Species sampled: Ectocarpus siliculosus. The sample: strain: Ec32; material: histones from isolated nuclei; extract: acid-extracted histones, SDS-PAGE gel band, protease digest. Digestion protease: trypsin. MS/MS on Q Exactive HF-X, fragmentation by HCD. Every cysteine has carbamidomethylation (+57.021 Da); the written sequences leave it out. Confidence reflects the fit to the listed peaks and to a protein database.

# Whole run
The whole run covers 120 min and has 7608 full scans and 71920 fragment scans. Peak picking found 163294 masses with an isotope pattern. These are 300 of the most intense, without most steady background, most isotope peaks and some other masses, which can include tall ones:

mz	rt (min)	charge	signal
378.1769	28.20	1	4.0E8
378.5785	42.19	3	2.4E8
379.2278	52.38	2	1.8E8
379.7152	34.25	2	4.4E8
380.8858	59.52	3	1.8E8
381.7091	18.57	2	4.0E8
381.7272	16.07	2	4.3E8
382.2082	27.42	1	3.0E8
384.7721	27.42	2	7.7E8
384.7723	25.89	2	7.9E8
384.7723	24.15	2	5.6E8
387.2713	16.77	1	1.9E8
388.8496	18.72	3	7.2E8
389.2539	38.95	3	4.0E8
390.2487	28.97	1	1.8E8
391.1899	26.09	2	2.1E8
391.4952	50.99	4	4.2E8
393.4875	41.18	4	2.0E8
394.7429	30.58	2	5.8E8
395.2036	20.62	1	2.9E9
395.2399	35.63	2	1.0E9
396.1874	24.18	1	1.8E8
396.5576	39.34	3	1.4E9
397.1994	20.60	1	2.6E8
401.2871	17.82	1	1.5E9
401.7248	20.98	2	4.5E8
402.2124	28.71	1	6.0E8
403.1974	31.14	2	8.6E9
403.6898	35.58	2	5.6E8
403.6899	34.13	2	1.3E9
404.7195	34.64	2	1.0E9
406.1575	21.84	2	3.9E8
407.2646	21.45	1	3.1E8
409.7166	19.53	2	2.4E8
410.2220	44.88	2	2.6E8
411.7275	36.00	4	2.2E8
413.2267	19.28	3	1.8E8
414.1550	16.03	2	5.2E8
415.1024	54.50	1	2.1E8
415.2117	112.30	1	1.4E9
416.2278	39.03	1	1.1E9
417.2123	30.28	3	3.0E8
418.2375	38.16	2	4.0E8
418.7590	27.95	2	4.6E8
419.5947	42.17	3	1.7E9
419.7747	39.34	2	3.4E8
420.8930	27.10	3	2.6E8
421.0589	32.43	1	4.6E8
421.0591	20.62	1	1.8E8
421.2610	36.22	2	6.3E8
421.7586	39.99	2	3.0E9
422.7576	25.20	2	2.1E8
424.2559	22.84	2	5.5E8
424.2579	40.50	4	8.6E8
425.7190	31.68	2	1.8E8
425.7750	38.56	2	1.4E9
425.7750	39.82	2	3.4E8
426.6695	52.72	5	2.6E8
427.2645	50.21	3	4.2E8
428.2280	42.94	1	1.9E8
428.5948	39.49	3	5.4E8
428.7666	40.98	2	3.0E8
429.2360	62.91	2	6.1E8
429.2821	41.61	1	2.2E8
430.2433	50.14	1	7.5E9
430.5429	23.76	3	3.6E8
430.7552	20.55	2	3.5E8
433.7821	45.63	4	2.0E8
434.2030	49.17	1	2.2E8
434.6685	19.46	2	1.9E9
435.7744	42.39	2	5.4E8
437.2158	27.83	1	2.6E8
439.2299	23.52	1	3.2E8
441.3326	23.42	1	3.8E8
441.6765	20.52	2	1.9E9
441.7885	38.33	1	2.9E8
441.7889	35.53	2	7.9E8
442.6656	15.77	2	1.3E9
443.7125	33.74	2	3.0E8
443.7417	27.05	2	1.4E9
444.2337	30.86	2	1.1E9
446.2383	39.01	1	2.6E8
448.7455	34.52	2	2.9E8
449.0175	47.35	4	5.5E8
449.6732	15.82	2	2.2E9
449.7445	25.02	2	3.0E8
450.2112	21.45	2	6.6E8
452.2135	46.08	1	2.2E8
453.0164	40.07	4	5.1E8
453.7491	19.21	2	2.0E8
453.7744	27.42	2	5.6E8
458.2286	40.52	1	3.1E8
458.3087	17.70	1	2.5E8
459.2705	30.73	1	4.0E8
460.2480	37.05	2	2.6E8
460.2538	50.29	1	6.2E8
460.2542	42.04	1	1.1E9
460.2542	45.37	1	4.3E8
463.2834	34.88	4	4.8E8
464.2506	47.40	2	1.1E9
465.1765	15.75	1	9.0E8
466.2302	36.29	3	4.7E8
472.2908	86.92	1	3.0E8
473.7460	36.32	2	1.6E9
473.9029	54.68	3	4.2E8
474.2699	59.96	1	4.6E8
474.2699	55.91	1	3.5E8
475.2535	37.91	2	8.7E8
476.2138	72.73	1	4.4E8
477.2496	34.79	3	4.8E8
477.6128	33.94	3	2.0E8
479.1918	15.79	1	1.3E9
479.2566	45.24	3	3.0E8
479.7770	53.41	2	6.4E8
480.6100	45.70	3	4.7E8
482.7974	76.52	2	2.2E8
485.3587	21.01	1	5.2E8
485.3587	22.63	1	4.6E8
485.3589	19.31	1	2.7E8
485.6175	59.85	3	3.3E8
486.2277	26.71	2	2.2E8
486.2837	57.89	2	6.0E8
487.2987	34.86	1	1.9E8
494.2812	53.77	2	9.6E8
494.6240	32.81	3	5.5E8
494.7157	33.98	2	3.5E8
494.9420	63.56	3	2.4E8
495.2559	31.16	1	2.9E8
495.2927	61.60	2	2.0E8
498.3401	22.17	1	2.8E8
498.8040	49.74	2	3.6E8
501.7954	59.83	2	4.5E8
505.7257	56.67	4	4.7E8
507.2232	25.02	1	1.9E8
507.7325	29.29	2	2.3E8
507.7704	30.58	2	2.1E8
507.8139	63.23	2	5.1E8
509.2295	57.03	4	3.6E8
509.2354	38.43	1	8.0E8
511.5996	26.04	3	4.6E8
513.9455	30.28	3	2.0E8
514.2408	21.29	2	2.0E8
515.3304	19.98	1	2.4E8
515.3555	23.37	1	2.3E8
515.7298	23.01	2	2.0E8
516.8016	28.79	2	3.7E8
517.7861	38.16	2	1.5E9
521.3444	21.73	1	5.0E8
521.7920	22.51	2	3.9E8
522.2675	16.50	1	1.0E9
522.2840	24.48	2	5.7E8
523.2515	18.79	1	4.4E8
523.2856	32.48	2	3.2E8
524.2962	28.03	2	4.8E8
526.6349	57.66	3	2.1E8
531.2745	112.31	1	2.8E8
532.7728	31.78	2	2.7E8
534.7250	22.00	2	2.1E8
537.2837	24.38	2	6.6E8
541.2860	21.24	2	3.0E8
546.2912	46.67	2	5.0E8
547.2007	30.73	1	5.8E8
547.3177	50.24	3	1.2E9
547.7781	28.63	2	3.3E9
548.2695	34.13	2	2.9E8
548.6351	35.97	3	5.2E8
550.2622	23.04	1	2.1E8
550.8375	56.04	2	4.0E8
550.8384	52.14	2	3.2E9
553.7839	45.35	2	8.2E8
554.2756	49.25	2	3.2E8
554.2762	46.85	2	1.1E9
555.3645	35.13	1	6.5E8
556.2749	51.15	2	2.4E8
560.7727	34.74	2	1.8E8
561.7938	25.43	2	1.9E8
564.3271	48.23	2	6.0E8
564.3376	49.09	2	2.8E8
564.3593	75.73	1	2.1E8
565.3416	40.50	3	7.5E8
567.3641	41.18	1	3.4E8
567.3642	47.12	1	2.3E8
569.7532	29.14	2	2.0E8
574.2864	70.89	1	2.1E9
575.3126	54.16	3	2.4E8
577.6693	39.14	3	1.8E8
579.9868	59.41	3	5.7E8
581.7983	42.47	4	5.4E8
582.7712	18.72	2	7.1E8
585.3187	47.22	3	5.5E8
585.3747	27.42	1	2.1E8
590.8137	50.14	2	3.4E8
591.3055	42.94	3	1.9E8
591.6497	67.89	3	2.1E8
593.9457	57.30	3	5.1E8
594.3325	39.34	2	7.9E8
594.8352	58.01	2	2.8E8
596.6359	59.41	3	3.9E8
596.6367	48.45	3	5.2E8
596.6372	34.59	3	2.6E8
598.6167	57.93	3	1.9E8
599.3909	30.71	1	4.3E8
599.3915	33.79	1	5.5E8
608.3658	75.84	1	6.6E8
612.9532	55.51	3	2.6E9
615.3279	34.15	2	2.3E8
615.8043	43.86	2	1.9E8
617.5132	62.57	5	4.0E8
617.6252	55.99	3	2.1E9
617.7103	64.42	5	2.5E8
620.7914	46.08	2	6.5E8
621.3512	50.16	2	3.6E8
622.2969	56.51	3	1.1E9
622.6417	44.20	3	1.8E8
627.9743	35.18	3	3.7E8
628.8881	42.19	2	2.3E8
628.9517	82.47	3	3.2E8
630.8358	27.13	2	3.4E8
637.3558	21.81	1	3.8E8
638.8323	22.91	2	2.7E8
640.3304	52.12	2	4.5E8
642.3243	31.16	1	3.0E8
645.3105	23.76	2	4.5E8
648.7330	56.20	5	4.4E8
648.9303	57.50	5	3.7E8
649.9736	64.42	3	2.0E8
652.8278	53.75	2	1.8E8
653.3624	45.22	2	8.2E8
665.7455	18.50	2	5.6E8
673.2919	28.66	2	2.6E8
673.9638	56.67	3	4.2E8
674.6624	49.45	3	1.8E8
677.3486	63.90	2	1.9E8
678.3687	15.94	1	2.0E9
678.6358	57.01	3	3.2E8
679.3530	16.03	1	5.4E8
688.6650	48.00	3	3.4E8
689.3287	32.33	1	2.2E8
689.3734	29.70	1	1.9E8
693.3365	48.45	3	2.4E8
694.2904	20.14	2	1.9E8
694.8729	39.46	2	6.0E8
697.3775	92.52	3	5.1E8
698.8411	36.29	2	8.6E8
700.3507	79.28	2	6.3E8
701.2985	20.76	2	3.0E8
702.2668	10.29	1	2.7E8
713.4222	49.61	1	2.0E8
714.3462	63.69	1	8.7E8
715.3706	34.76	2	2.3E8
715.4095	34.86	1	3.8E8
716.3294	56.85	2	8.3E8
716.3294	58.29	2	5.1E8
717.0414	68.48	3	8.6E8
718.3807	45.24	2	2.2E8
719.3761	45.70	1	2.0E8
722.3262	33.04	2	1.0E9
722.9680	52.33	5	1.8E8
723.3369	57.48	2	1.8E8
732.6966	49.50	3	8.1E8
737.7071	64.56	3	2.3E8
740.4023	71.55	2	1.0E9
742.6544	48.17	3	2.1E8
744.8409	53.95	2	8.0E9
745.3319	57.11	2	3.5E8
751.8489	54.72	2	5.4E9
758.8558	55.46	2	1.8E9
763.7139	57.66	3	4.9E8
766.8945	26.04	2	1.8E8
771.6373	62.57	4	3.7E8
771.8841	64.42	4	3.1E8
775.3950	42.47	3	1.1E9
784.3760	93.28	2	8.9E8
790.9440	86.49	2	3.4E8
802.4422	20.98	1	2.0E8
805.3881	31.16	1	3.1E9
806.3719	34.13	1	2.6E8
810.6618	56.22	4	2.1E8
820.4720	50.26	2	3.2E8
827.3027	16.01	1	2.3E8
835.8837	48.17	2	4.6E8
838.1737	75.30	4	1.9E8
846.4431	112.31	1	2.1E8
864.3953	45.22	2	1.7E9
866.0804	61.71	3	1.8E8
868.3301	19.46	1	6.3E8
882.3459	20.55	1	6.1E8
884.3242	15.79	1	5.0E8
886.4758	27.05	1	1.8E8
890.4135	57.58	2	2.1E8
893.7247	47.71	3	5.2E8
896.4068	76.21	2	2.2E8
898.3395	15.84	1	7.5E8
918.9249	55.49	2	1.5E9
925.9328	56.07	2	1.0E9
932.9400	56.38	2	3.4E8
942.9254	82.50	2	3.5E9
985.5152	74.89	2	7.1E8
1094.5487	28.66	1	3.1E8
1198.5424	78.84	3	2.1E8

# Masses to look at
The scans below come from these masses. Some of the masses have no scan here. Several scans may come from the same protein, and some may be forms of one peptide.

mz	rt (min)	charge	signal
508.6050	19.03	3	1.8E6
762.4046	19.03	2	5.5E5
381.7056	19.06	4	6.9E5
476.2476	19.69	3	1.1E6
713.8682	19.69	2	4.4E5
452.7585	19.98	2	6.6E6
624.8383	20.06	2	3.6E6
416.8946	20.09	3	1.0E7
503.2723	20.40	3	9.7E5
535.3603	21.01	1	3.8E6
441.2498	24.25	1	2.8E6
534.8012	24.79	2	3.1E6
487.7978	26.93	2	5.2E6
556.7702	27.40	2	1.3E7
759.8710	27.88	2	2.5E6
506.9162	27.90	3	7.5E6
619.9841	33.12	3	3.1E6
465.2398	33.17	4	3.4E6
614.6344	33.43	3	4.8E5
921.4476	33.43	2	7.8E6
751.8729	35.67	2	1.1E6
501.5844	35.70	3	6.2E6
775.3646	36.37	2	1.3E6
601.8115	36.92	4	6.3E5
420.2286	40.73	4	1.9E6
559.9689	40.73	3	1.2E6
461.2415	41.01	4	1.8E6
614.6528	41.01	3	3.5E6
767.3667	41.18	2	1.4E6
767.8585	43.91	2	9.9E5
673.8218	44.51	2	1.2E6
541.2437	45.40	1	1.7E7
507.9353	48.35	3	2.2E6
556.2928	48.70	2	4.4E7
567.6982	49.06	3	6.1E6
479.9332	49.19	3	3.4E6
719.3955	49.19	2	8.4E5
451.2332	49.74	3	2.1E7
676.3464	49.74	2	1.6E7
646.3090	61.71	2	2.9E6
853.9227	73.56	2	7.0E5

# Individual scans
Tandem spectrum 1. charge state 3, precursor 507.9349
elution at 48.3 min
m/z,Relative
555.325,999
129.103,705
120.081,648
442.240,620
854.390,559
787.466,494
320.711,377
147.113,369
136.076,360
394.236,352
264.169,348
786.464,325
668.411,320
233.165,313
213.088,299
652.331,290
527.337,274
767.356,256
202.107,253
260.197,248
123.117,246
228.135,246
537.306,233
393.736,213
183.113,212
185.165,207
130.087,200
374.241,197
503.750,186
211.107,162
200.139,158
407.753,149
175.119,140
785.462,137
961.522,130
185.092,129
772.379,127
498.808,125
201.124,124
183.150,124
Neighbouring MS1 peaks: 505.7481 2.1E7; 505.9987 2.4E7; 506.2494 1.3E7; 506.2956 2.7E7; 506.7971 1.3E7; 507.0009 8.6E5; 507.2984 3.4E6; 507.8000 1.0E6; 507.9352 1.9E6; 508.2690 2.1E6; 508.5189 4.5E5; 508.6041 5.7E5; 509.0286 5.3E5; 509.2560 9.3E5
Putative IDs:
1. VARDILSDDYNLK (confident)
Source protein: Voltage dependent anion channel (VDAC, D8LG27)
Explained peaks:
129.10 y1-H2O
130.09 y1-NH3
136.08 imm(Y)
147.11 y1
260.20 y2
374.24 y3
442.24 b4
537.31 y4
555.33 b5
652.33 y5
668.41 b6
767.36 y6
854.39 y7

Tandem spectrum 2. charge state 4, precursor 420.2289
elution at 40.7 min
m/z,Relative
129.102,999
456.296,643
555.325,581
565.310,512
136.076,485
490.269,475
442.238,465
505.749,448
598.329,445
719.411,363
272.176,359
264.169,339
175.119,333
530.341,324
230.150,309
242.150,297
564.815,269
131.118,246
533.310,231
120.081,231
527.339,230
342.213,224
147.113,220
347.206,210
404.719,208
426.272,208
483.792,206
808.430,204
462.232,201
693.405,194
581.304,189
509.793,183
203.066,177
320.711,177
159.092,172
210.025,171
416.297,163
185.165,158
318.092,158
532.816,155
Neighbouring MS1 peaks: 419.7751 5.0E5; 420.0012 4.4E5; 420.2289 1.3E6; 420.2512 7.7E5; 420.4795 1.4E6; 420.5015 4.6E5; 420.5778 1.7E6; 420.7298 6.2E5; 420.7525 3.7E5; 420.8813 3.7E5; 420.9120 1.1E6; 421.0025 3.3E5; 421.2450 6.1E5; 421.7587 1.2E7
Relative to scan 1, the neutral mass is about 156.10 Da heavier. Recurring here: scan 1's b4 and b5. Moved by the same mass: that scan's y2 to 416.30 (y3 here), y3 to 530.34 (y4 here), y4 to 693.41 (y5 here), y5 to 808.43 (y6 here).
Putative IDs:
1. VARDILSDDYNLKR (confident)
Source protein: Voltage dependent anion channel (VDAC, D8LG27)
Explained peaks:
136.08 imm(Y)
175.12 y1
318.09 int(SDD)
347.21 y5++
404.72 y6++
416.30 y3
442.24 b4
462.23 y7++
505.75 y8++
530.34 y4
555.33 b5
693.41 y5
808.43 y6

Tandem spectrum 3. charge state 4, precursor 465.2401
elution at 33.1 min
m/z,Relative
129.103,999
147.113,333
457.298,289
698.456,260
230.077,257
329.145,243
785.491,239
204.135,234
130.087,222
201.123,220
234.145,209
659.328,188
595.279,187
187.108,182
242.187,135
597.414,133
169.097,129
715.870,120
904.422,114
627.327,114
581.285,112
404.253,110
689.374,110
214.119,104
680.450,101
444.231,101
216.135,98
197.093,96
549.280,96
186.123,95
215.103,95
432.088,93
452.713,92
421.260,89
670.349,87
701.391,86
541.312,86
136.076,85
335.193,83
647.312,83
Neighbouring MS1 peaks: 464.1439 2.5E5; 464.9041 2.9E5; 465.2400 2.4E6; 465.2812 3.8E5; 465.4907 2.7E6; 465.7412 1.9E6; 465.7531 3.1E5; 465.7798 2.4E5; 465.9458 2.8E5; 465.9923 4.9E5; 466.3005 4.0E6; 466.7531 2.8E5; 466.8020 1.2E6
Putative IDs:
1. VNDVLKGEVSM[Oxidation]EHTVGK (confident)
Source protein: Voltage dependent anion channel (VDAC, D8LG27)
Explained peaks:
129.10 y1-H2O
130.09 y1-NH3
147.11 y1
186.12 a2
187.11 y2-NH3
197.09 b2-NH3
204.14 y2
214.12 b2
329.15 b3
404.25 y4
452.71 y8++
541.31 y5
595.28 y11++
659.33 b12++
670.35 y6
715.87 y13++
904.42 y8

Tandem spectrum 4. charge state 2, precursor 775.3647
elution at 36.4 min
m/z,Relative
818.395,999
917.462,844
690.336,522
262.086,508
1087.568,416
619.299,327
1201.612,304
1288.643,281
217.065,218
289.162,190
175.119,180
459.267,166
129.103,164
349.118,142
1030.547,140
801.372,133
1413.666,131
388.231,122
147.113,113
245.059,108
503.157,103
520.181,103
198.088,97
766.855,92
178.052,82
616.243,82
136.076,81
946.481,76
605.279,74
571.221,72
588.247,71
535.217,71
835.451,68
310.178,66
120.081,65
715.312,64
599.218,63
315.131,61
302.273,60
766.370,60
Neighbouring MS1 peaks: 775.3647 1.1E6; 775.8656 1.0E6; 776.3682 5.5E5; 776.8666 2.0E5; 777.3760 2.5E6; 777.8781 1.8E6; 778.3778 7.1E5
Putative IDs:
1. M[Oxidation]NSNGLVQACAVNR (confident)
Source protein: Voltage dependent anion channel (VDAC, D8LG27)
Explained peaks:
175.12 y1
198.09 b2-CH4SO
245.06 b2-NH3
262.09 b2
289.16 y2
349.12 b3
388.23 y3
459.27 y4
503.16 b5-NH3
520.18 b5
616.24 b6-NH3
619.30 y5
690.34 y6
715.31 b7-NH3
766.86 prec-NH3++
801.37 y7-NH3
818.40 y7
917.46 y8
1030.55 y9
1087.57 y10
1201.61 y11
1288.64 y12

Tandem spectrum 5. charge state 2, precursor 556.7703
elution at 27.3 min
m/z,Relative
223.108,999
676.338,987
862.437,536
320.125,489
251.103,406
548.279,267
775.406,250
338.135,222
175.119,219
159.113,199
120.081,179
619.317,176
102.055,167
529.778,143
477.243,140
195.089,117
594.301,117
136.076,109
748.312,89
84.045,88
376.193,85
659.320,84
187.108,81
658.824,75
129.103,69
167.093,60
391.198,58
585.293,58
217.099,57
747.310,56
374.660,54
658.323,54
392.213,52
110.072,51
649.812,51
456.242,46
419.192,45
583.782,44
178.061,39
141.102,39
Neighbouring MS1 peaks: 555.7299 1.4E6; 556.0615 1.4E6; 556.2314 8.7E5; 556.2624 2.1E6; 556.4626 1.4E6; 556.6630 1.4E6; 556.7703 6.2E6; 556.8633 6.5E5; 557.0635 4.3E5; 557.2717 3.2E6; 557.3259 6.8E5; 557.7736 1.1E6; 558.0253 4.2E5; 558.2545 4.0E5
Putative IDs:
1. SYSVGAATGGSR (confident)
Source protein: Voltage dependent anion channel (VDAC, D8LG27)
Explained peaks:
136.08 imm(Y)
159.11 int(SV-CO)
175.12 y1
187.11 int(SV)
223.11 a2
251.10 b2
320.13 b3-H2O
338.14 b3
376.19 y4
419.19 b4-H2O
477.24 y5
548.28 y6
619.32 y7
658.32 y8-H2O
676.34 y8
775.41 y9
862.44 y10

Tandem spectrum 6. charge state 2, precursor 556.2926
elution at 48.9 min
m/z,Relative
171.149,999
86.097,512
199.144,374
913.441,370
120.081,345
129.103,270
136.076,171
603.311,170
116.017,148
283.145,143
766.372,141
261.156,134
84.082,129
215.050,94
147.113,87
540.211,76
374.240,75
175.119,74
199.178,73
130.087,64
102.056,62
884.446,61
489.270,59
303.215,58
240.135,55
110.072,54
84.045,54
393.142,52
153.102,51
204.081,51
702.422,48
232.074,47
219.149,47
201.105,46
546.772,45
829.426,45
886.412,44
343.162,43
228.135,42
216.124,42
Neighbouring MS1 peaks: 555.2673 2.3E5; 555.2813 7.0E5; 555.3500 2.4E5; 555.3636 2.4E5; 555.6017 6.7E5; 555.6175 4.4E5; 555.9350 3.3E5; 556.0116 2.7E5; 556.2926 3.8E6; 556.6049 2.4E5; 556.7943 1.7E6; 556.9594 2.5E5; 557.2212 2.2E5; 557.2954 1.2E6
Putative IDs:
1. VVFYNDLNK (confident)
Source protein: Voltage dependent anion channel (VDAC, D8LG27)
Explained peaks:
84.08 imm(K-NH3)
86.10 imm(L/I)
120.08 imm(F)
129.10 y1-H2O
130.09 y1-NH3
136.08 imm(Y)
147.11 y1
171.15 a2
199.14 b2
228.14 int(LN)
261.16 y2
343.16 int(NDL)
374.24 y3
393.14 int(YND)
489.27 y4
540.21 int(FYND)
603.31 y5
766.37 y6
913.44 y7

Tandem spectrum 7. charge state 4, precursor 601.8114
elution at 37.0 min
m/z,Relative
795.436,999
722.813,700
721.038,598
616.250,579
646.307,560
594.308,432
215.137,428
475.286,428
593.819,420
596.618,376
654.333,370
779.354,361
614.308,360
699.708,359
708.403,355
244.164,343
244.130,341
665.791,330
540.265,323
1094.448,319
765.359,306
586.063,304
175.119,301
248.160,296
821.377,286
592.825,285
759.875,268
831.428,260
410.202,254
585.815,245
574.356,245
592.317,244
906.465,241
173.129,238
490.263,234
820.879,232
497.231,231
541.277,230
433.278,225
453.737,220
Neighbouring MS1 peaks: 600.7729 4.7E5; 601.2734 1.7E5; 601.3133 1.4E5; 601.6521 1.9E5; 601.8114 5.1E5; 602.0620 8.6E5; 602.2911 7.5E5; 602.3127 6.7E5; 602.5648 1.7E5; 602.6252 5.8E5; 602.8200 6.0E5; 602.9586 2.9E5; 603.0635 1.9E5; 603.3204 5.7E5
Putative IDs:
1. SGVSIDKAKLNPDGSM[Oxidation]GLEASRR (fairly confident)
Source protein: Voltage dependent anion channel (VDAC, D8LG27)
Explained peaks:
175.12 y1
244.13 b3
540.27 y10++
585.82 prec-CH4SO++++
586.06 prec-CH4SO++++ M+1
614.31 y12-CH4SO++
646.31 y12++
654.33 y18+++
721.04 y20+++
759.88 y14++

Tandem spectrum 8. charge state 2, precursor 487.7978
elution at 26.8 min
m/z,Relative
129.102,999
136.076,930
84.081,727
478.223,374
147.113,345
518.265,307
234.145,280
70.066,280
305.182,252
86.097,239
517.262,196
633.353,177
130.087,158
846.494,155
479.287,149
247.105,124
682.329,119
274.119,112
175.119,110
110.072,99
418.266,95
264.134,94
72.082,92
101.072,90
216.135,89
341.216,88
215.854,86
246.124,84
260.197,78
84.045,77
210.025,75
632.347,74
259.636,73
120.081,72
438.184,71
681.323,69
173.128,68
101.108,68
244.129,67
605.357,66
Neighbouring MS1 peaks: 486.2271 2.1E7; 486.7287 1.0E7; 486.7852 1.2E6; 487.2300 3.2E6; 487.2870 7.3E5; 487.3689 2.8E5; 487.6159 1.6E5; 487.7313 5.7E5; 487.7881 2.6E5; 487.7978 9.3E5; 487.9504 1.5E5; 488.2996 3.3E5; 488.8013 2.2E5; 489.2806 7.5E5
Putative IDs:
1. KDTLVLASK (confident)
Source protein: Uncharacterized protein (Esi_0395_0010, D7G067)
Explained peaks:
72.08 imm(V)
84.08 imm(K-NH3)
86.10 imm(L/I)
101.11 a1
129.10 y1-H2O
130.09 y1-NH3
147.11 y1
216.14 a2
234.15 y2
244.13 b2
305.18 y3
418.27 y4
479.29 prec-NH3++
846.49 y8

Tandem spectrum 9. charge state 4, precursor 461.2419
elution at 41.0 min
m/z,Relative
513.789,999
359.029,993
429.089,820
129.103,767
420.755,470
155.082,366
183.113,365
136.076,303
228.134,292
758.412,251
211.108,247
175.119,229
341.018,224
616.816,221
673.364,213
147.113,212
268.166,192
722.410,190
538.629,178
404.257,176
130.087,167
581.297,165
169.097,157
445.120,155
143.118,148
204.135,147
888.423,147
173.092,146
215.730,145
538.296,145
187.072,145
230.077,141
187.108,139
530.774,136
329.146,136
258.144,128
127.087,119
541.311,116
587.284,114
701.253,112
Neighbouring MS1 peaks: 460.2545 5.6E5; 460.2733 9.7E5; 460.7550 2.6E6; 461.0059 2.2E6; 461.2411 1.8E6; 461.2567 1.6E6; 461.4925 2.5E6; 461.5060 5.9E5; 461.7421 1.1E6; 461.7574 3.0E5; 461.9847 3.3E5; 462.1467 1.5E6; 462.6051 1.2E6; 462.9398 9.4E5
Against scan 3, the neutral mass is about 15.99 Da lighter. The peaks in common include that scan's b3, y1, y2 and y5. Shifted by that mass, divided by the ion's charge: scan 3's y8 to 888.42, y11++ to 587.28.
Putative IDs:
1. VNDVLKGEVSMEHTVGK (fairly confident)
Source protein: Voltage dependent anion channel (VDAC, D8LG27)
Explained peaks:
129.10 y1-H2O
130.09 y1-NH3
147.11 y1
187.11 y2-NH3
204.14 y2
329.15 b3
541.31 y5
587.28 y11++
888.42 y8

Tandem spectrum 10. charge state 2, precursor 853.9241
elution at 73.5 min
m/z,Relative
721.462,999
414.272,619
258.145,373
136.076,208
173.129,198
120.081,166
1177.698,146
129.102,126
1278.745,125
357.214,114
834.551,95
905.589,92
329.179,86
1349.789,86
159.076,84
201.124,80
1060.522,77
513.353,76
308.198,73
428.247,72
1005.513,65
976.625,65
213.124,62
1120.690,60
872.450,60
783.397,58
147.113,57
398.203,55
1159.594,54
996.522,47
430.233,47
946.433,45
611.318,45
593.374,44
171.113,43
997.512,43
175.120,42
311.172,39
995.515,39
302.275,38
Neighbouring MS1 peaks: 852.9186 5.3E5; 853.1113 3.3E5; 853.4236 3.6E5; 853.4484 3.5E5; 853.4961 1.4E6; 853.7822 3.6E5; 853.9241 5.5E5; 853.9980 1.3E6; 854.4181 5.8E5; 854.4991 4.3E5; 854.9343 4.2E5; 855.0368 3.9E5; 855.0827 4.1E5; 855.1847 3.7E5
Putative IDs: unidentified
Several fragments fit a peptide of similar m/z: SAVVATGGSAALPPIPGLK (2+), giving y1 147.11, b2 159.08, b3 258.15, b4 357.21, y4 414.27, b5 428.25, y7 721.46, b11 872.45, y10 976.63, y13 1177.70, y14 1278.75

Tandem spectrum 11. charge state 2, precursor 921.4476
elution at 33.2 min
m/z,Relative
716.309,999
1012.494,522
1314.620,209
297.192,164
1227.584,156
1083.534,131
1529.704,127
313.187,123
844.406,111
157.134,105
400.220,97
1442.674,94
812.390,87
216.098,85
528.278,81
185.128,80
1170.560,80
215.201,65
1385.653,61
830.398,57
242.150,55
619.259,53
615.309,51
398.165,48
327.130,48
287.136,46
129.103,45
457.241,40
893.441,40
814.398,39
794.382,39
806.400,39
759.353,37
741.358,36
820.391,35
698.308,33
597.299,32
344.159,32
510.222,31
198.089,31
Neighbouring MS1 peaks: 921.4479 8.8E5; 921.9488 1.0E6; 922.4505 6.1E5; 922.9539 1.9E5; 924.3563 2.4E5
Putative IDs:
1. ALQSGASGSAPAKPPGEEST (confident)
Source protein: Uncharacterized protein (Esi_0395_0010, D7G067)
Explained peaks:
157.13 a2
185.13 b2
198.09 int(QS-H2O)
216.10 int(QS)
242.15 int(LQ)
297.19 int(PAK)
313.19 b3
344.16 int(QSGA)
400.22 b4
457.24 b5
510.22 int(PPGEE)
528.28 b6
597.30 b7-H2O
615.31 b7
619.26 y6
716.31 y7
741.36 b9-H2O
812.39 b10-H2O
830.40 b10
844.41 y8
1012.49 y10
1083.53 y11
1170.56 y12
1227.58 y13
1314.62 y14
1385.65 y15
1442.67 y16
1529.70 y17

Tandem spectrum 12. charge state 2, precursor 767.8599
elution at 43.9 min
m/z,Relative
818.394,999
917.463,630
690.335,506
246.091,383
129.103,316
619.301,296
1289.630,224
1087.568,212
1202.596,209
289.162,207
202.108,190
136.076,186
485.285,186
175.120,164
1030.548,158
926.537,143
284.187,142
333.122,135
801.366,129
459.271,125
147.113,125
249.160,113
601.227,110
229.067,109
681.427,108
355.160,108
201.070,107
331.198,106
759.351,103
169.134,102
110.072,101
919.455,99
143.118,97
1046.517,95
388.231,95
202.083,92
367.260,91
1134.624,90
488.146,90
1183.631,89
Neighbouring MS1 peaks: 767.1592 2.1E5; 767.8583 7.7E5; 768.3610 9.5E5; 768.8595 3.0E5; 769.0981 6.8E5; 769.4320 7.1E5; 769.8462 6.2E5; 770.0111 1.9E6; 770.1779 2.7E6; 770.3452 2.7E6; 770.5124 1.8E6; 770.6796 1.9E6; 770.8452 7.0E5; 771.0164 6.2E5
Compared with scan 4, the neutral mass is about 15.01 Da lighter. The peaks in common include that scan's y3, y4, y5, y6, y7, y8, y9 and y10.
Putative IDs:
1. MNSN[Deamidated]GLVQACAVNR (confident)
Source protein: Voltage dependent anion channel (VDAC, D8LG27)
Explained peaks:
175.12 y1
202.08 int(NS)
229.07 b2-NH3
246.09 b2
289.16 y2
333.12 b3
388.23 y3
459.27 y4
488.15 b5-NH3
601.23 b6-NH3
619.30 y5
690.34 y6
759.35 prec-NH3++
801.37 y7-NH3
818.39 y7
917.46 y8
1030.55 y9
1087.57 y10
1202.60 y11
1289.63 y12

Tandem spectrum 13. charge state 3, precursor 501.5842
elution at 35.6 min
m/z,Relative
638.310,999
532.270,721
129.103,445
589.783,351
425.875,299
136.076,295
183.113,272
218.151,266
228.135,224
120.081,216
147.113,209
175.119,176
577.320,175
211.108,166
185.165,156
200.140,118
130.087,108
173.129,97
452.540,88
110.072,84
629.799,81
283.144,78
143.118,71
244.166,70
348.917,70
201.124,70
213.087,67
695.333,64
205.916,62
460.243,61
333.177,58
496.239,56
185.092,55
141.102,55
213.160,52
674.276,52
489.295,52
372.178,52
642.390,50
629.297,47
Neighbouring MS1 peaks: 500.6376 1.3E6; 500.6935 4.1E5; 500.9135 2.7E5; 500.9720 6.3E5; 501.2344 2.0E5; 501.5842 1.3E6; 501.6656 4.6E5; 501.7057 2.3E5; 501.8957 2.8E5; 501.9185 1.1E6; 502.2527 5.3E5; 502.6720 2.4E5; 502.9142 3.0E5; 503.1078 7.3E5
Putative IDs:
1. LNPDGSMGLEASRR (confident)
Source protein: Voltage dependent anion channel (VDAC, D8LG27)
Explained peaks:
175.12 y1
185.09 int(PD-CO)
200.14 a2
211.11 b2-NH3
213.09 int(PD)
228.14 b2
425.88 y12+++
460.24 y8++
489.30 y4
532.27 y10++
589.78 y11++
629.80 y12-NH3++
638.31 y12++
695.33 y13++

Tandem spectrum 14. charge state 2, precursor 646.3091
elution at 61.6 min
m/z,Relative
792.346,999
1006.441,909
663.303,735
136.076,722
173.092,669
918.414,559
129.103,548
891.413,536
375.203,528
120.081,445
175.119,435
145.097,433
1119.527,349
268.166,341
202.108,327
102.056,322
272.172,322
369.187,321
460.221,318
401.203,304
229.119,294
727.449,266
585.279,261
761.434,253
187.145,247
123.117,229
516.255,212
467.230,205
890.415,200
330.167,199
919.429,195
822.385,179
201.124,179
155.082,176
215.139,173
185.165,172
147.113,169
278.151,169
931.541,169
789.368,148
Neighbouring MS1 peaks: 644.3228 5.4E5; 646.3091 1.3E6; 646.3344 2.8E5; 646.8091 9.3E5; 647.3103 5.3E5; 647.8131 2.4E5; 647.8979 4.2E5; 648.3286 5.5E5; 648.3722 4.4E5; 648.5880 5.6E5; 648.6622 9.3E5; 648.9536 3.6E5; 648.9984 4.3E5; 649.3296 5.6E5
Putative IDs:
1. ATLDVEGNWMR (confident)
Source protein: Voltage dependent anion channel (VDAC, D8LG27)
Explained peaks:
102.06 imm(E)
145.10 a2
155.08 b2-H2O
173.09 b2
175.12 y1
187.15 int(TL-CO)
201.12 int(LD-CO)
215.14 int(TL)
229.12 int(LD)
268.17 b3-H2O
330.17 int(TLD)
401.20 b4
663.30 y5
792.35 y6
891.41 y7
1006.44 y8
1119.53 y9

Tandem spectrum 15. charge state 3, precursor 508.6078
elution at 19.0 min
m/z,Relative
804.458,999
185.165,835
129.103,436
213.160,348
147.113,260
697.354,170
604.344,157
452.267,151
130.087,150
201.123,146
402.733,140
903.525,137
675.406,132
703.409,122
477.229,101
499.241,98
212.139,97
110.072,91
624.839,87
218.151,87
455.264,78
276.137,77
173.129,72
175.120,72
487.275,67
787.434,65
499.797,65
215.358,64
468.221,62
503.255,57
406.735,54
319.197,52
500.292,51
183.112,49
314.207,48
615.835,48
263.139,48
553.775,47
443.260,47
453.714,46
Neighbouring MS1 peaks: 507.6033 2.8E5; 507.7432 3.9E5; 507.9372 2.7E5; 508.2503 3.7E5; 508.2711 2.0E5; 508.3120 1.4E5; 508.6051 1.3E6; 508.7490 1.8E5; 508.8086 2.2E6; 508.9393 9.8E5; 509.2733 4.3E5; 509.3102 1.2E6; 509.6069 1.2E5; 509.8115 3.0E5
Putative IDs:
1. M[Oxidation]KHTTPHGVTVTAK (fairly confident)
Source protein: Voltage dependent anion channel (VDAC, D8LG27)
Explained peaks:
110.07 imm(H)
129.10 y1-H2O
130.09 y1-NH3
147.11 y1
201.12 y2-NH3
212.14 b2-CH4SO
218.15 y2
276.14 b2
319.20 y3
406.74 y8++
453.71 b8++
455.26 y9++
487.28 prec-CH4SO+++
503.26 b9++
553.78 b10++
615.84 y12-H2O++
624.84 y12++
675.41 y7
Further peaks fit a co-eluting peptide: IVTVNNTKK (2+), giving b2 213.16, b3 314.21, y5 604.34, y6 703.41, y7 804.46, y8 903.53

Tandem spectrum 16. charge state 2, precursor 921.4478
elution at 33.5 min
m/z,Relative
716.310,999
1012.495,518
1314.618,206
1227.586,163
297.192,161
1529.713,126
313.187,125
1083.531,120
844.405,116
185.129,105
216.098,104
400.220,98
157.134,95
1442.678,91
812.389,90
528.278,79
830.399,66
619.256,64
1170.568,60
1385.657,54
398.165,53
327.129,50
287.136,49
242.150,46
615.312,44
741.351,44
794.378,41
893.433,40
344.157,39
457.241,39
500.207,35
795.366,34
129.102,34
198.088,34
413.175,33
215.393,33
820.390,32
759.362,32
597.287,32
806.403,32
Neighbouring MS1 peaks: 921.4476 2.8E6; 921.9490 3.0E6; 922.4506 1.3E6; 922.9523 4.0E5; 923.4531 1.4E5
Same precursor as scan 11 and at about the same time. Recurring here: scan 11's y10, y11, y12, y13, y14, y15, y16 and y17.
Putative IDs:
1. ALQSGASGSAPAKPPGEEST (confident)
Source protein: Uncharacterized protein (Esi_0395_0010, D7G067)
Explained peaks:
157.13 a2
185.13 b2
198.09 int(QS-H2O)
216.10 int(QS)
242.15 int(LQ)
297.19 int(PAK)
313.19 b3
344.16 int(QSGA)
400.22 b4
457.24 b5
528.28 b6
615.31 b7
619.26 y6
716.31 y7
741.35 b9-H2O
759.36 b9
812.39 b10-H2O
820.39 y18-H2O++
830.40 b10
844.41 y8
1012.50 y10
1083.53 y11
1170.57 y12
1227.59 y13
1314.62 y14
1385.66 y15
1442.68 y16
1529.71 y17

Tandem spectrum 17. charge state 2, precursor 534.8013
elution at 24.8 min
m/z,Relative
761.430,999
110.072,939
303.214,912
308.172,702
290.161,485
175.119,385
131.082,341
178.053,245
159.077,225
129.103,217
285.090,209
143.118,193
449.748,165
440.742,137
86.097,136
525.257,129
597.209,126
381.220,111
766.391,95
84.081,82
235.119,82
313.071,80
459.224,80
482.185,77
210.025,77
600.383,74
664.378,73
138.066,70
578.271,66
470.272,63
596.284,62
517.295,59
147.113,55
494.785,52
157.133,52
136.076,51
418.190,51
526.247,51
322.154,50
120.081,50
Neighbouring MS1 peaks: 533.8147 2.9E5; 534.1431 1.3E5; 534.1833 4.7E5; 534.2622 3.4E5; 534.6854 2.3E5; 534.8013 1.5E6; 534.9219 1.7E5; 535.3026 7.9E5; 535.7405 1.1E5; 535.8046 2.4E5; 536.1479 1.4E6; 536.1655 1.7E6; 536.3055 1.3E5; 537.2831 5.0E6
Putative IDs: no reliable match

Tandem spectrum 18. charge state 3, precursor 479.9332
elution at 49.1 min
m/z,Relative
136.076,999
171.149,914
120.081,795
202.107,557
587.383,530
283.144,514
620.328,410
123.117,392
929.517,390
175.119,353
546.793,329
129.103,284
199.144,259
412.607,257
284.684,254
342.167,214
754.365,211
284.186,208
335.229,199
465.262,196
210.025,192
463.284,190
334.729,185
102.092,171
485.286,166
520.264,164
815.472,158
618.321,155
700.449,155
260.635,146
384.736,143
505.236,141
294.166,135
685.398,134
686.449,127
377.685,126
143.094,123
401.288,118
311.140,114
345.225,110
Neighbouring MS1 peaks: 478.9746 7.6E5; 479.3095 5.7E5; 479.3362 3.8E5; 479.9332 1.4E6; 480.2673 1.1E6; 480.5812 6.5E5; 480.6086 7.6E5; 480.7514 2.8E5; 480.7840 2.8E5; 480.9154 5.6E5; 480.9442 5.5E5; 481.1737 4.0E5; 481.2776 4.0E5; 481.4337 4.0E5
Against scan 6, the neutral mass is about 326.21 Da heavier. Recurring here: that scan's b2. Shifted by that mass: scan 6's y3 to 700.45 (y6 here), y4 to 815.47 (y7 here), y5 to 929.52 (y8 here).
Putative IDs:
1. VVFYNDLNKVAR (confident)
Source protein: Voltage dependent anion channel (VDAC, D8LG27)
Explained peaks:
120.08 imm(F)
136.08 imm(Y)
171.15 a2
175.12 y1
199.14 b2
283.14 int(FY-CO)
311.14 int(FY)
345.23 y3
465.26 y8++
546.79 y9++
620.33 y10++
700.45 y6
815.47 y7
929.52 y8

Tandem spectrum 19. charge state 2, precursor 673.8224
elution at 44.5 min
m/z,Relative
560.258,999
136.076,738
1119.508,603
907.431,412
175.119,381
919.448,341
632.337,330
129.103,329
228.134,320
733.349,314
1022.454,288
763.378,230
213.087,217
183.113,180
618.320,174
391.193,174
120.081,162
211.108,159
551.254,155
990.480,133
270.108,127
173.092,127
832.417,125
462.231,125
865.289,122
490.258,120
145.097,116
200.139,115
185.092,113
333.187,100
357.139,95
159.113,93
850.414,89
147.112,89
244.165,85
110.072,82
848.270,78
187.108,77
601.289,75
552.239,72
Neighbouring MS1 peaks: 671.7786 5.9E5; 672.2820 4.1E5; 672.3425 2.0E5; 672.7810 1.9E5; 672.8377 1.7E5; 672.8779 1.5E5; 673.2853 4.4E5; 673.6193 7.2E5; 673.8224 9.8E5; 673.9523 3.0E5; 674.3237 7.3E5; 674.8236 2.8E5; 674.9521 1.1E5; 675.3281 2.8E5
Compared with scan 13, this peptide measures about 156.10 Da lighter. Shared peaks include that scan's b2 and y1. Moved by the same mass, divided by the ion's charge: that scan's y4 to 333.19 (y3 here), y12++ to 560.26 (y11++ here).
Putative IDs:
1. LNPDGSMGLEASR (confident)
Source protein: Voltage dependent anion channel (VDAC, D8LG27)
Explained peaks:
175.12 y1
185.09 int(PD-CO)
200.14 a2
211.11 b2-NH3
213.09 int(PD)
228.13 b2
270.11 int(PDG)
333.19 y3
357.14 int(PDGS)
462.23 y4
551.25 y11-H2O++
560.26 y11++
632.34 y6
763.38 y7
850.41 y8
907.43 y9
1022.45 y10
1119.51 y11
Further peaks fit a co-eluting peptide: ATDNSDNM[Oxidation]YASVDQVTDR (3+), giving b2 173.09, y3 391.19, y5 618.32, y6 733.35, y7 832.42, y8 919.45, y9 990.48

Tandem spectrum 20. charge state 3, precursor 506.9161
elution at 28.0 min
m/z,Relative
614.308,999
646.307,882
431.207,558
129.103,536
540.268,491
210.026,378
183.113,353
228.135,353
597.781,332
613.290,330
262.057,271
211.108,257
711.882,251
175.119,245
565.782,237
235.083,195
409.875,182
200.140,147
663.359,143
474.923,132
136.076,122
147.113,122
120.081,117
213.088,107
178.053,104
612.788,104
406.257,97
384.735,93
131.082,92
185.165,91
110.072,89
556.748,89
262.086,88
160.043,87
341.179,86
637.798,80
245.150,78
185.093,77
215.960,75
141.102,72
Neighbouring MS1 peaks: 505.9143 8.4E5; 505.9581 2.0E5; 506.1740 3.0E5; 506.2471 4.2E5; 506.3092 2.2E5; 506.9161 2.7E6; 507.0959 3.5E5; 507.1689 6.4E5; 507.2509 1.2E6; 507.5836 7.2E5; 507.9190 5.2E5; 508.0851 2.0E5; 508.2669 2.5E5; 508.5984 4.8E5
Compared with scan 13, this peptide measures about 16.00 Da heavier. Shared peaks include scan 13's b2 and y1. Shifted by that mass, divided by the ion's charge: that scan's y10++ to 540.27, y11++ to 597.78, y12++ to 646.31, y12+++ to 431.21.
Putative IDs:
1. LNPDGSM[Oxidation]GLEASRR (fairly confident)
Source protein: Voltage dependent anion channel (VDAC, D8LG27)
Explained peaks:
175.12 y1
200.14 a2
211.11 b2-NH3
228.14 b2
245.15 y4++
431.21 y12+++
540.27 y10++
565.78 y11-CH4SO++
597.78 y11++
614.31 y12-CH4SO++
637.80 y12-NH3++
646.31 y12++

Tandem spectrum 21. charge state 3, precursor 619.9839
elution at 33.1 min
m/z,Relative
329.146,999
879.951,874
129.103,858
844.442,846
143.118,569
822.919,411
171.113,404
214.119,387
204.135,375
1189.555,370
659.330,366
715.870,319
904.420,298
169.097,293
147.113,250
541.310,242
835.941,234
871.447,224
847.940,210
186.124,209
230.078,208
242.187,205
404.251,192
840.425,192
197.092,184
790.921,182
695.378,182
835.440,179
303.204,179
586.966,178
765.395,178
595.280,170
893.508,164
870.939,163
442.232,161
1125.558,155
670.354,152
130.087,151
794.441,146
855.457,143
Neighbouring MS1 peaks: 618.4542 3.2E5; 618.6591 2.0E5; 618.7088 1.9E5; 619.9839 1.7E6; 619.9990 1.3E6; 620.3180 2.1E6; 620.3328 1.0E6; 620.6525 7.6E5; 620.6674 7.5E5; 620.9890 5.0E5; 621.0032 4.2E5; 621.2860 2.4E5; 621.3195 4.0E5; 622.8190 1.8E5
Same neutral mass as scan 3, at another charge and at about the same time. Shared peaks include scan 3's y1, y2, y4, y5, y6, y8, y11++ and y13++.
Putative IDs:
1. VNDVLKGEVSM[Oxidation]EHTVGK (confident)
Source protein: Voltage dependent anion channel (VDAC, D8LG27)
Explained peaks:
129.10 y1-H2O
130.09 y1-NH3
147.11 y1
186.12 a2
197.09 b2-NH3
204.14 y2
214.12 b2
230.08 int(ND)
242.19 int(LK)
303.20 y3
329.15 b3
404.25 y4
442.23 int(NDVL)
541.31 y5
586.97 y16+++
595.28 y11++
670.35 y6
715.87 y13++
790.92 y15-CH4SO++
822.92 y15++
840.43 y8-CH4SO
855.46 b8
870.94 y16-H2O++
871.45 y16-H2O++ M+1
904.42 y8
1125.56 y11-CH4SO
1189.56 y11

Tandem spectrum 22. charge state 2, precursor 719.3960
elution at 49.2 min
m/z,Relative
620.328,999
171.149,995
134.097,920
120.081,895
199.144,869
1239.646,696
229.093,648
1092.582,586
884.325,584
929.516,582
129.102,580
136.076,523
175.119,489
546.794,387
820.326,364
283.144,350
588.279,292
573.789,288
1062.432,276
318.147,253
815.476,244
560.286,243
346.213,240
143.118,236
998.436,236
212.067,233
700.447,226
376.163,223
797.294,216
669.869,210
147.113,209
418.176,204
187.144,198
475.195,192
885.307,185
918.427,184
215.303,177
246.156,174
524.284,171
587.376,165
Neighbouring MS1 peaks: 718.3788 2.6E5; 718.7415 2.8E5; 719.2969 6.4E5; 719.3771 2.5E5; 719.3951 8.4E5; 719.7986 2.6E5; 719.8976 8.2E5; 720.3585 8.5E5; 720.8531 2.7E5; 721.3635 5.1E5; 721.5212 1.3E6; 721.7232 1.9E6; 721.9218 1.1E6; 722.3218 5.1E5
Same neutral mass as scan 18, at another charge and at about the same time. Recurring here: that scan's b2, y1, y6, y7, y8, y9++ and y10++.
Putative IDs:
1. VVFYNDLNKVAR (confident)
Source protein: Voltage dependent anion channel (VDAC, D8LG27)
Explained peaks:
120.08 imm(F)
136.08 imm(Y)
171.15 a2
175.12 y1
199.14 b2
246.16 y2
346.21 b3
546.79 y9++
620.33 y10++
669.87 y11++
700.45 y6
815.48 y7
929.52 y8
1092.58 y9
1239.65 y10

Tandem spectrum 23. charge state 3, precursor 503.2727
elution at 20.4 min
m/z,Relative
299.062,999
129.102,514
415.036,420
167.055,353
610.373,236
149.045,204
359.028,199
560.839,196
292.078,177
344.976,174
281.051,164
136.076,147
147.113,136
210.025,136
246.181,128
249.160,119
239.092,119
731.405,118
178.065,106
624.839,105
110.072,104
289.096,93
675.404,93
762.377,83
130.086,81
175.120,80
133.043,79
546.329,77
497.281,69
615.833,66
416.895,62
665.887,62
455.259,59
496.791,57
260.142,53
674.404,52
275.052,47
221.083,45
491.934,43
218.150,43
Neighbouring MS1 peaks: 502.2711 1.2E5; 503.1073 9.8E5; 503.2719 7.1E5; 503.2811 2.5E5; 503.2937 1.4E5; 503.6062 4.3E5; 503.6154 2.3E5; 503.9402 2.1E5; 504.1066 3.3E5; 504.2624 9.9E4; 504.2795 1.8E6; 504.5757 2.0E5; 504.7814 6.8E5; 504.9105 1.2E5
Compared with scan 15, this peptide measures about 16.01 Da lighter. The peaks in common include scan 15's y1, y2, y7, y9++ and y12++.
Putative IDs:
1. MKHTTPHGVTVTAK (fairly confident)
Source protein: Voltage dependent anion channel (VDAC, D8LG27)
Explained peaks:
110.07 imm(H)
129.10 y1-H2O
130.09 y1-NH3
147.11 y1
218.15 y2
260.14 b2
416.90 y12+++
455.26 y9++
615.83 y12-H2O++
624.84 y12++
675.40 y7

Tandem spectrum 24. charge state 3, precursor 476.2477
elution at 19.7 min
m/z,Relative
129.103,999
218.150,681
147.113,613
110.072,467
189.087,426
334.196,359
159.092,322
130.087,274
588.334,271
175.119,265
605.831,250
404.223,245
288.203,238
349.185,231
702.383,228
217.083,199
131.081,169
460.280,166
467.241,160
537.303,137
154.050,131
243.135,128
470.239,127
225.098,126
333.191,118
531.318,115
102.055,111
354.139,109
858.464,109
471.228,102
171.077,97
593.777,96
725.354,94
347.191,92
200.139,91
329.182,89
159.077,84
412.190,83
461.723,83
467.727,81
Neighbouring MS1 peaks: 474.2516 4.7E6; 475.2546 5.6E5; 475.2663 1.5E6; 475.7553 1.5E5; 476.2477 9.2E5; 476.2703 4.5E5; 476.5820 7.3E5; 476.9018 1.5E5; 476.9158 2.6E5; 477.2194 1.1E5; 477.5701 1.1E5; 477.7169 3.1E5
Putative IDs:
1. SEHSKGVNGALEAK (confident)
Source protein: Voltage dependent anion channel (VDAC, D8LG27)
Explained peaks:
102.06 imm(E)
110.07 imm(H)
129.10 y1-H2O
130.09 y1-NH3
147.11 y1
189.09 a2
200.14 y2-H2O
217.08 b2
218.15 y2
225.10 int(HS)
243.14 int(LE)
329.18 y3-H2O
347.19 y3
354.14 b3
404.22 y12+++
460.28 y4
470.24 prec-H2O+++
531.32 y5
537.30 y11++
588.33 y6
605.83 y12++
702.38 y7
725.35 b7
858.46 y9

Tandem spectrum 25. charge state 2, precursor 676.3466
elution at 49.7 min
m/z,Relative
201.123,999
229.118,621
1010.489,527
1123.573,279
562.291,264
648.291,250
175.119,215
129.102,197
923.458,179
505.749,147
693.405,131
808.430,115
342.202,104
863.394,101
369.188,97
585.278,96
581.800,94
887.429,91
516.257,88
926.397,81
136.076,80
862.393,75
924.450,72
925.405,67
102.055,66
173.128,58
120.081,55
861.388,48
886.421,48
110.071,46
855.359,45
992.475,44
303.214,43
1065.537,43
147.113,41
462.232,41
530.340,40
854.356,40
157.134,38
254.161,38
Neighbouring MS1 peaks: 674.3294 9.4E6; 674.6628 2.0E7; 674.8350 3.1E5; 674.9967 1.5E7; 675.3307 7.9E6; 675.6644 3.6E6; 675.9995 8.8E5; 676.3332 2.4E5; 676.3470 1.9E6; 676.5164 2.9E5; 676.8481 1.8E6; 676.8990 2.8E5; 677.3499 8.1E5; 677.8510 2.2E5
Compared with scan 2, the neutral mass is about 326.21 Da lighter. The peaks in common include that scan's y1, y4, y5, y6, y7++ and y8++. Shifted by that mass: scan 2's b5 to 229.12 (b2 here).
Putative IDs:
1. DILSDDYNLKR (confident)
Source protein: Voltage dependent anion channel (VDAC, D8LG27)
Explained peaks:
136.08 imm(Y)
175.12 y1
201.12 a2
229.12 b2
303.21 y2
342.20 b3
462.23 y7++
505.75 y8++
530.34 y4
562.29 y9++
693.41 y5
808.43 y6
923.46 y7
992.48 y8-H2O
1010.49 y8
1123.57 y9

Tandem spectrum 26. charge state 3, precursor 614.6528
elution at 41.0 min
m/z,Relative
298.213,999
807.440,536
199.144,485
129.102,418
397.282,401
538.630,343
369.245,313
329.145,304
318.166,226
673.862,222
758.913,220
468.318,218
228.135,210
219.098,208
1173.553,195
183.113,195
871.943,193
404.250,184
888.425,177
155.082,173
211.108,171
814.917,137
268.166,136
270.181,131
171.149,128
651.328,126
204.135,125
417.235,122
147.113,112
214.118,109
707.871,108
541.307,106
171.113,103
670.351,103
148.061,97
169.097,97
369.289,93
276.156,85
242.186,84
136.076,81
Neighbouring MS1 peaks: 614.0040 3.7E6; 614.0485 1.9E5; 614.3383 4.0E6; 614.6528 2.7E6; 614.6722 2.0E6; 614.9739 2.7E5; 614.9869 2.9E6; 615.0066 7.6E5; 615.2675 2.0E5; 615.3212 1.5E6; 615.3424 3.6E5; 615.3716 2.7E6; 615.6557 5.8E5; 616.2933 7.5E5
Same neutral mass as scan 9, in a different charge state and at about the same time. Recurring here: that scan's b3, y1, y2 and y8.
Putative IDs:
1. VNDVLKGEVSMEHTVGK (confident)
Source protein: Voltage dependent anion channel (VDAC, D8LG27)
Explained peaks:
129.10 y1-H2O
147.11 y1
204.14 y2
214.12 b2
329.15 b3
404.25 y4
651.33 b12++
670.35 y6
707.87 y13++
814.92 y15++
871.94 y16++
888.43 y8
1173.55 y11

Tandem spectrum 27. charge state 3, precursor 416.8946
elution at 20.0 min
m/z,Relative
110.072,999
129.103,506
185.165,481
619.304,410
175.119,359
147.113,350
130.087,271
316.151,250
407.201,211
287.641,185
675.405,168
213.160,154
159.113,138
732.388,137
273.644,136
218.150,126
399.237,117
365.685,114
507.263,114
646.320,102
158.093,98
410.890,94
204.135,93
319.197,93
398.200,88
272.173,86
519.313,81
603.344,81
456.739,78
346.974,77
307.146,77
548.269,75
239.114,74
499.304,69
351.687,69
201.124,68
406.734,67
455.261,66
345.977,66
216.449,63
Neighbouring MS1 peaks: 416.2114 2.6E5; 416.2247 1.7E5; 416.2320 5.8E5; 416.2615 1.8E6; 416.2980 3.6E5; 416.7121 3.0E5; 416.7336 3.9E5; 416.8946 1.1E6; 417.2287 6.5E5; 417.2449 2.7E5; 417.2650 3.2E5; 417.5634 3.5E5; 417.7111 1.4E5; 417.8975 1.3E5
Against scan 23, this peptide measures about 259.13 Da lighter. The peaks in common include scan 23's y1, y2, y7 and y9++.
Putative IDs:
1. HTTPHGVTVTAK (confident)
Source protein: Voltage dependent anion channel (VDAC, D8LG27)
Explained peaks:
110.07 imm(H)
129.10 y1-H2O
130.09 y1-NH3
147.11 y1
201.12 y2-NH3
218.15 y2
239.11 b2
287.64 b5++
307.15 b6-H2O++
316.15 b6++
319.20 y3
365.69 b7++
406.73 y8++
407.20 b8-H2O++
410.89 prec-H2O+++
455.26 y9++
456.74 b9-H2O++
507.26 b10-H2O++
519.31 y5
675.41 y7

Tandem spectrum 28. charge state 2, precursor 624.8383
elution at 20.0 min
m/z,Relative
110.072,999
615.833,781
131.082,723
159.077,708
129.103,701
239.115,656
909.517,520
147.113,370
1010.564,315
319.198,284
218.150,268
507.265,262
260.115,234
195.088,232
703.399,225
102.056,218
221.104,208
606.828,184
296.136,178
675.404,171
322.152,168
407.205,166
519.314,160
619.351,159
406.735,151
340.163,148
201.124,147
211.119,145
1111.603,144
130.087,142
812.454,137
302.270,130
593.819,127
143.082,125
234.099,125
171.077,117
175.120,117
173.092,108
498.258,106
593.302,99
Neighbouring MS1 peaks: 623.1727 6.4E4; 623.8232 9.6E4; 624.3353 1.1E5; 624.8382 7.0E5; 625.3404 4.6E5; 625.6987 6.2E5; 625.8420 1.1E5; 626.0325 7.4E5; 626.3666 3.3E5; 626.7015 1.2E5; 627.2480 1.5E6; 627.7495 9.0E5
The same neutral mass as scan 27, at another charge and at about the same time. The peaks in common include that scan's b2, y1, y2, y3, y5, y7 and y8++.
Putative IDs:
1. HTTPHGVTVTAK (confident)
Source protein: Voltage dependent anion channel (VDAC, D8LG27)
Explained peaks:
110.07 imm(H)
129.10 y1-H2O
130.09 y1-NH3
147.11 y1
173.09 int(TA)
195.09 int(HG)
201.12 y2-NH3
211.12 a2
218.15 y2
221.10 b2-H2O
239.12 b2
319.20 y3
322.15 b3-H2O
340.16 b3
406.74 y8++
407.21 b8-H2O++
507.27 b10-H2O++
519.31 y5
615.83 prec-H2O++
675.40 y7
909.52 y9
1010.56 y10
1111.60 y11

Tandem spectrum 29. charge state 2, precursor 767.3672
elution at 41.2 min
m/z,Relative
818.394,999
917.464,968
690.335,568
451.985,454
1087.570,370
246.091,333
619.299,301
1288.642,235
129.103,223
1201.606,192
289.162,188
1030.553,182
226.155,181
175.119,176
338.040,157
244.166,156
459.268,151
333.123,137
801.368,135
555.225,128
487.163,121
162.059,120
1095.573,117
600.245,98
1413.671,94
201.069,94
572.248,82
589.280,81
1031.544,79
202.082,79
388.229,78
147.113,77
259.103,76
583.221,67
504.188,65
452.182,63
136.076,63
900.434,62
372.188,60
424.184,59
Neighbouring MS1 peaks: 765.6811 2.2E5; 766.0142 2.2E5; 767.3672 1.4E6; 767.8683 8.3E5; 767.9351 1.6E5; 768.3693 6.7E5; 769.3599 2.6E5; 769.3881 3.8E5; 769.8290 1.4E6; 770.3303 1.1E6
Compared with scan 12, this peptide measures about 0.99 Da lighter. The peaks in common include scan 12's y3, y4, y5, y6, y7, y8, y9 and y10. Shifted by that mass: scan 12's y11 to 1201.61, y12 to 1288.64.
Putative IDs:
1. MNSNGLVQACAVNR (confident)
Source protein: Voltage dependent anion channel (VDAC, D8LG27)
Explained peaks:
175.12 y1
202.08 int(NS)
246.09 b2
259.10 int(SNG)
289.16 y2
333.12 b3
372.19 int(SNGL)
388.23 y3
459.27 y4
487.16 b5-NH3
504.19 b5
600.25 b6-NH3
619.30 y5
690.34 y6
801.37 y7-NH3
818.39 y7
900.43 y8-NH3
917.46 y8
1030.55 y9
1087.57 y10
1201.61 y11
1288.64 y12

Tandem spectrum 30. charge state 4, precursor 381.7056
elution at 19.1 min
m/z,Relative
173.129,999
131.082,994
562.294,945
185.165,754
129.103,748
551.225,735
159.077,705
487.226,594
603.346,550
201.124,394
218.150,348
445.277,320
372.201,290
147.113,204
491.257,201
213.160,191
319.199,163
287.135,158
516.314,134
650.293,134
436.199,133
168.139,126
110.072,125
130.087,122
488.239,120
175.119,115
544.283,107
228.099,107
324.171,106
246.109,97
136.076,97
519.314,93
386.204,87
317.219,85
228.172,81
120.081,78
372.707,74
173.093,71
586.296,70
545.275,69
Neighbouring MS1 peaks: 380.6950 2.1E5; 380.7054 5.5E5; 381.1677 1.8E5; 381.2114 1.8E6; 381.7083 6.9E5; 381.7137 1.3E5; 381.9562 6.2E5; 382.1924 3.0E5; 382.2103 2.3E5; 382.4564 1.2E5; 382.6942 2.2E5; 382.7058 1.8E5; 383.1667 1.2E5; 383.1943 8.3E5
The same neutral mass as scan 15, in a different charge state and at about the same time. The peaks in common include that scan's y1, y2 and y3.
Putative IDs:
1. M[Oxidation]KHTTPHGVTVTAK (fairly confident)
Source protein: Voltage dependent anion channel (VDAC, D8LG27)
Explained peaks:
110.07 imm(H)
129.10 y1-H2O
130.09 y1-NH3
147.11 y1
201.12 y2-NH3
218.15 y2
319.20 y3
519.31 y5

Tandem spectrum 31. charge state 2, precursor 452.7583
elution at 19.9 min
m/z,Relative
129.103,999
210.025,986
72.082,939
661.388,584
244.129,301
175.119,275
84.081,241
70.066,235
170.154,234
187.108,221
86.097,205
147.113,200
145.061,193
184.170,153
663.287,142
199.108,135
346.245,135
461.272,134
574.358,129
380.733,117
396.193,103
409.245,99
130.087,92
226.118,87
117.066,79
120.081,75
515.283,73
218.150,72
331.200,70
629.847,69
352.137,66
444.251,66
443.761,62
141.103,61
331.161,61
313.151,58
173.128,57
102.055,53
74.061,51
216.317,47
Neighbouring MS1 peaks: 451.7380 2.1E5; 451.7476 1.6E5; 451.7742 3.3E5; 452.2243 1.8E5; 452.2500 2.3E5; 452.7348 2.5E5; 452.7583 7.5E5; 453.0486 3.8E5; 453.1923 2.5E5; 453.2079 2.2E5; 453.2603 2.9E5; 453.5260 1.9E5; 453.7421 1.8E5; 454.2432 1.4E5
Putative IDs:
1. SGVSIDKAK (confident)
Source protein: Voltage dependent anion channel (VDAC, D8LG27)
Explained peaks:
72.08 imm(V)
84.08 imm(K-NH3)
86.10 imm(L/I)
117.07 a2
129.10 y1-H2O
130.09 y1-NH3
145.06 b2
147.11 y1
187.11 int(VS)
218.15 y2
226.12 b3-H2O
244.13 b3
313.15 b4-H2O
331.16 b4
331.20 y6++
346.25 y3
380.73 y7++
409.25 y8++
461.27 y4
574.36 y5
661.39 y6

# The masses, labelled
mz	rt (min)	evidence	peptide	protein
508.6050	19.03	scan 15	M[Oxidation]KHTTPHGVTVTAK	VDAC
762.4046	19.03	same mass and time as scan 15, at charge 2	M[Oxidation]KHTTPHGVTVTAK	VDAC
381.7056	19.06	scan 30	M[Oxidation]KHTTPHGVTVTAK	VDAC
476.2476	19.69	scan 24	SEHSKGVNGALEAK	VDAC
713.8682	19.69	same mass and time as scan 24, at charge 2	SEHSKGVNGALEAK	VDAC
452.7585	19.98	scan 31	SGVSIDKAK	VDAC
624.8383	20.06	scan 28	HTTPHGVTVTAK	VDAC
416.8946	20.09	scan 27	HTTPHGVTVTAK	VDAC
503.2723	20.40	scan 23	MKHTTPHGVTVTAK	VDAC
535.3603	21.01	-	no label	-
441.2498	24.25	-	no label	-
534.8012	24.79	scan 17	no label	-
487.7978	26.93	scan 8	KDTLVLASK	Uncharacterized protein (D7G067)
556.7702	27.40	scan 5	SYSVGAATGGSR	VDAC
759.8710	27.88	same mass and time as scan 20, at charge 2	LNPDGSM[Oxidation]GLEASRR	VDAC
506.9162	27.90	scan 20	LNPDGSM[Oxidation]GLEASRR	VDAC
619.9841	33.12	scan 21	VNDVLKGEVSM[Oxidation]EHTVGK	VDAC
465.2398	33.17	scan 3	VNDVLKGEVSM[Oxidation]EHTVGK	VDAC
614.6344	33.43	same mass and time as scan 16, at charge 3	ALQSGASGSAPAKPPGEEST	Uncharacterized protein (D7G067)
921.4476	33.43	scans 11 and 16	ALQSGASGSAPAKPPGEEST	Uncharacterized protein (D7G067)
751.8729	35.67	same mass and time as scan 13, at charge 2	LNPDGSMGLEASRR	VDAC
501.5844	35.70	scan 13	LNPDGSMGLEASRR	VDAC
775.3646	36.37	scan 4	M[Oxidation]NSNGLVQACAVNR	VDAC
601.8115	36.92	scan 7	SGVSIDKAKLNPDGSM[Oxidation]GLEASRR	VDAC
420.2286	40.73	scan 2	VARDILSDDYNLKR	VDAC
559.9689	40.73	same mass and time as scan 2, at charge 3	VARDILSDDYNLKR	VDAC
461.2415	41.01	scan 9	VNDVLKGEVSMEHTVGK	VDAC
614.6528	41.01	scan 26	VNDVLKGEVSMEHTVGK	VDAC
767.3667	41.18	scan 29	MNSNGLVQACAVNR	VDAC
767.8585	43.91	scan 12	MNSN[Deamidated]GLVQACAVNR	VDAC
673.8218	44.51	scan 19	LNPDGSMGLEASR	VDAC
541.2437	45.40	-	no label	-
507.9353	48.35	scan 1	VARDILSDDYNLK	VDAC
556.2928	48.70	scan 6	VVFYNDLNK	VDAC
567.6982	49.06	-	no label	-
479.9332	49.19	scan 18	VVFYNDLNKVAR	VDAC
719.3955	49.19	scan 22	VVFYNDLNKVAR	VDAC
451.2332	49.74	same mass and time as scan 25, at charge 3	DILSDDYNLKR	VDAC
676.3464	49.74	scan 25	DILSDDYNLKR	VDAC
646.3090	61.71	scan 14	ATLDVEGNWMR	VDAC
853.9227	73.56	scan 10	no label	-

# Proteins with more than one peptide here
- Scans 1, 2, 3, 4, 5, 6, 7, 9, 12, 13, 14, 15, 18, 19, 20, 21, 22, 23, 24, 25, 26, 27, 28, 29, 30 and 31: 16 peptides of Voltage dependent anion channel (VDAC, D8LG27). These scans cover residues 51-73, 77-104, 110-132, 144-160, 165-175, 206-217 and 278-291 of its 320 residues.
- Scans 8, 11 and 16: 2 peptides of Uncharacterized protein (Esi_0395_0010, D7G067). These scans cover residues 88-116 of its 116 residues.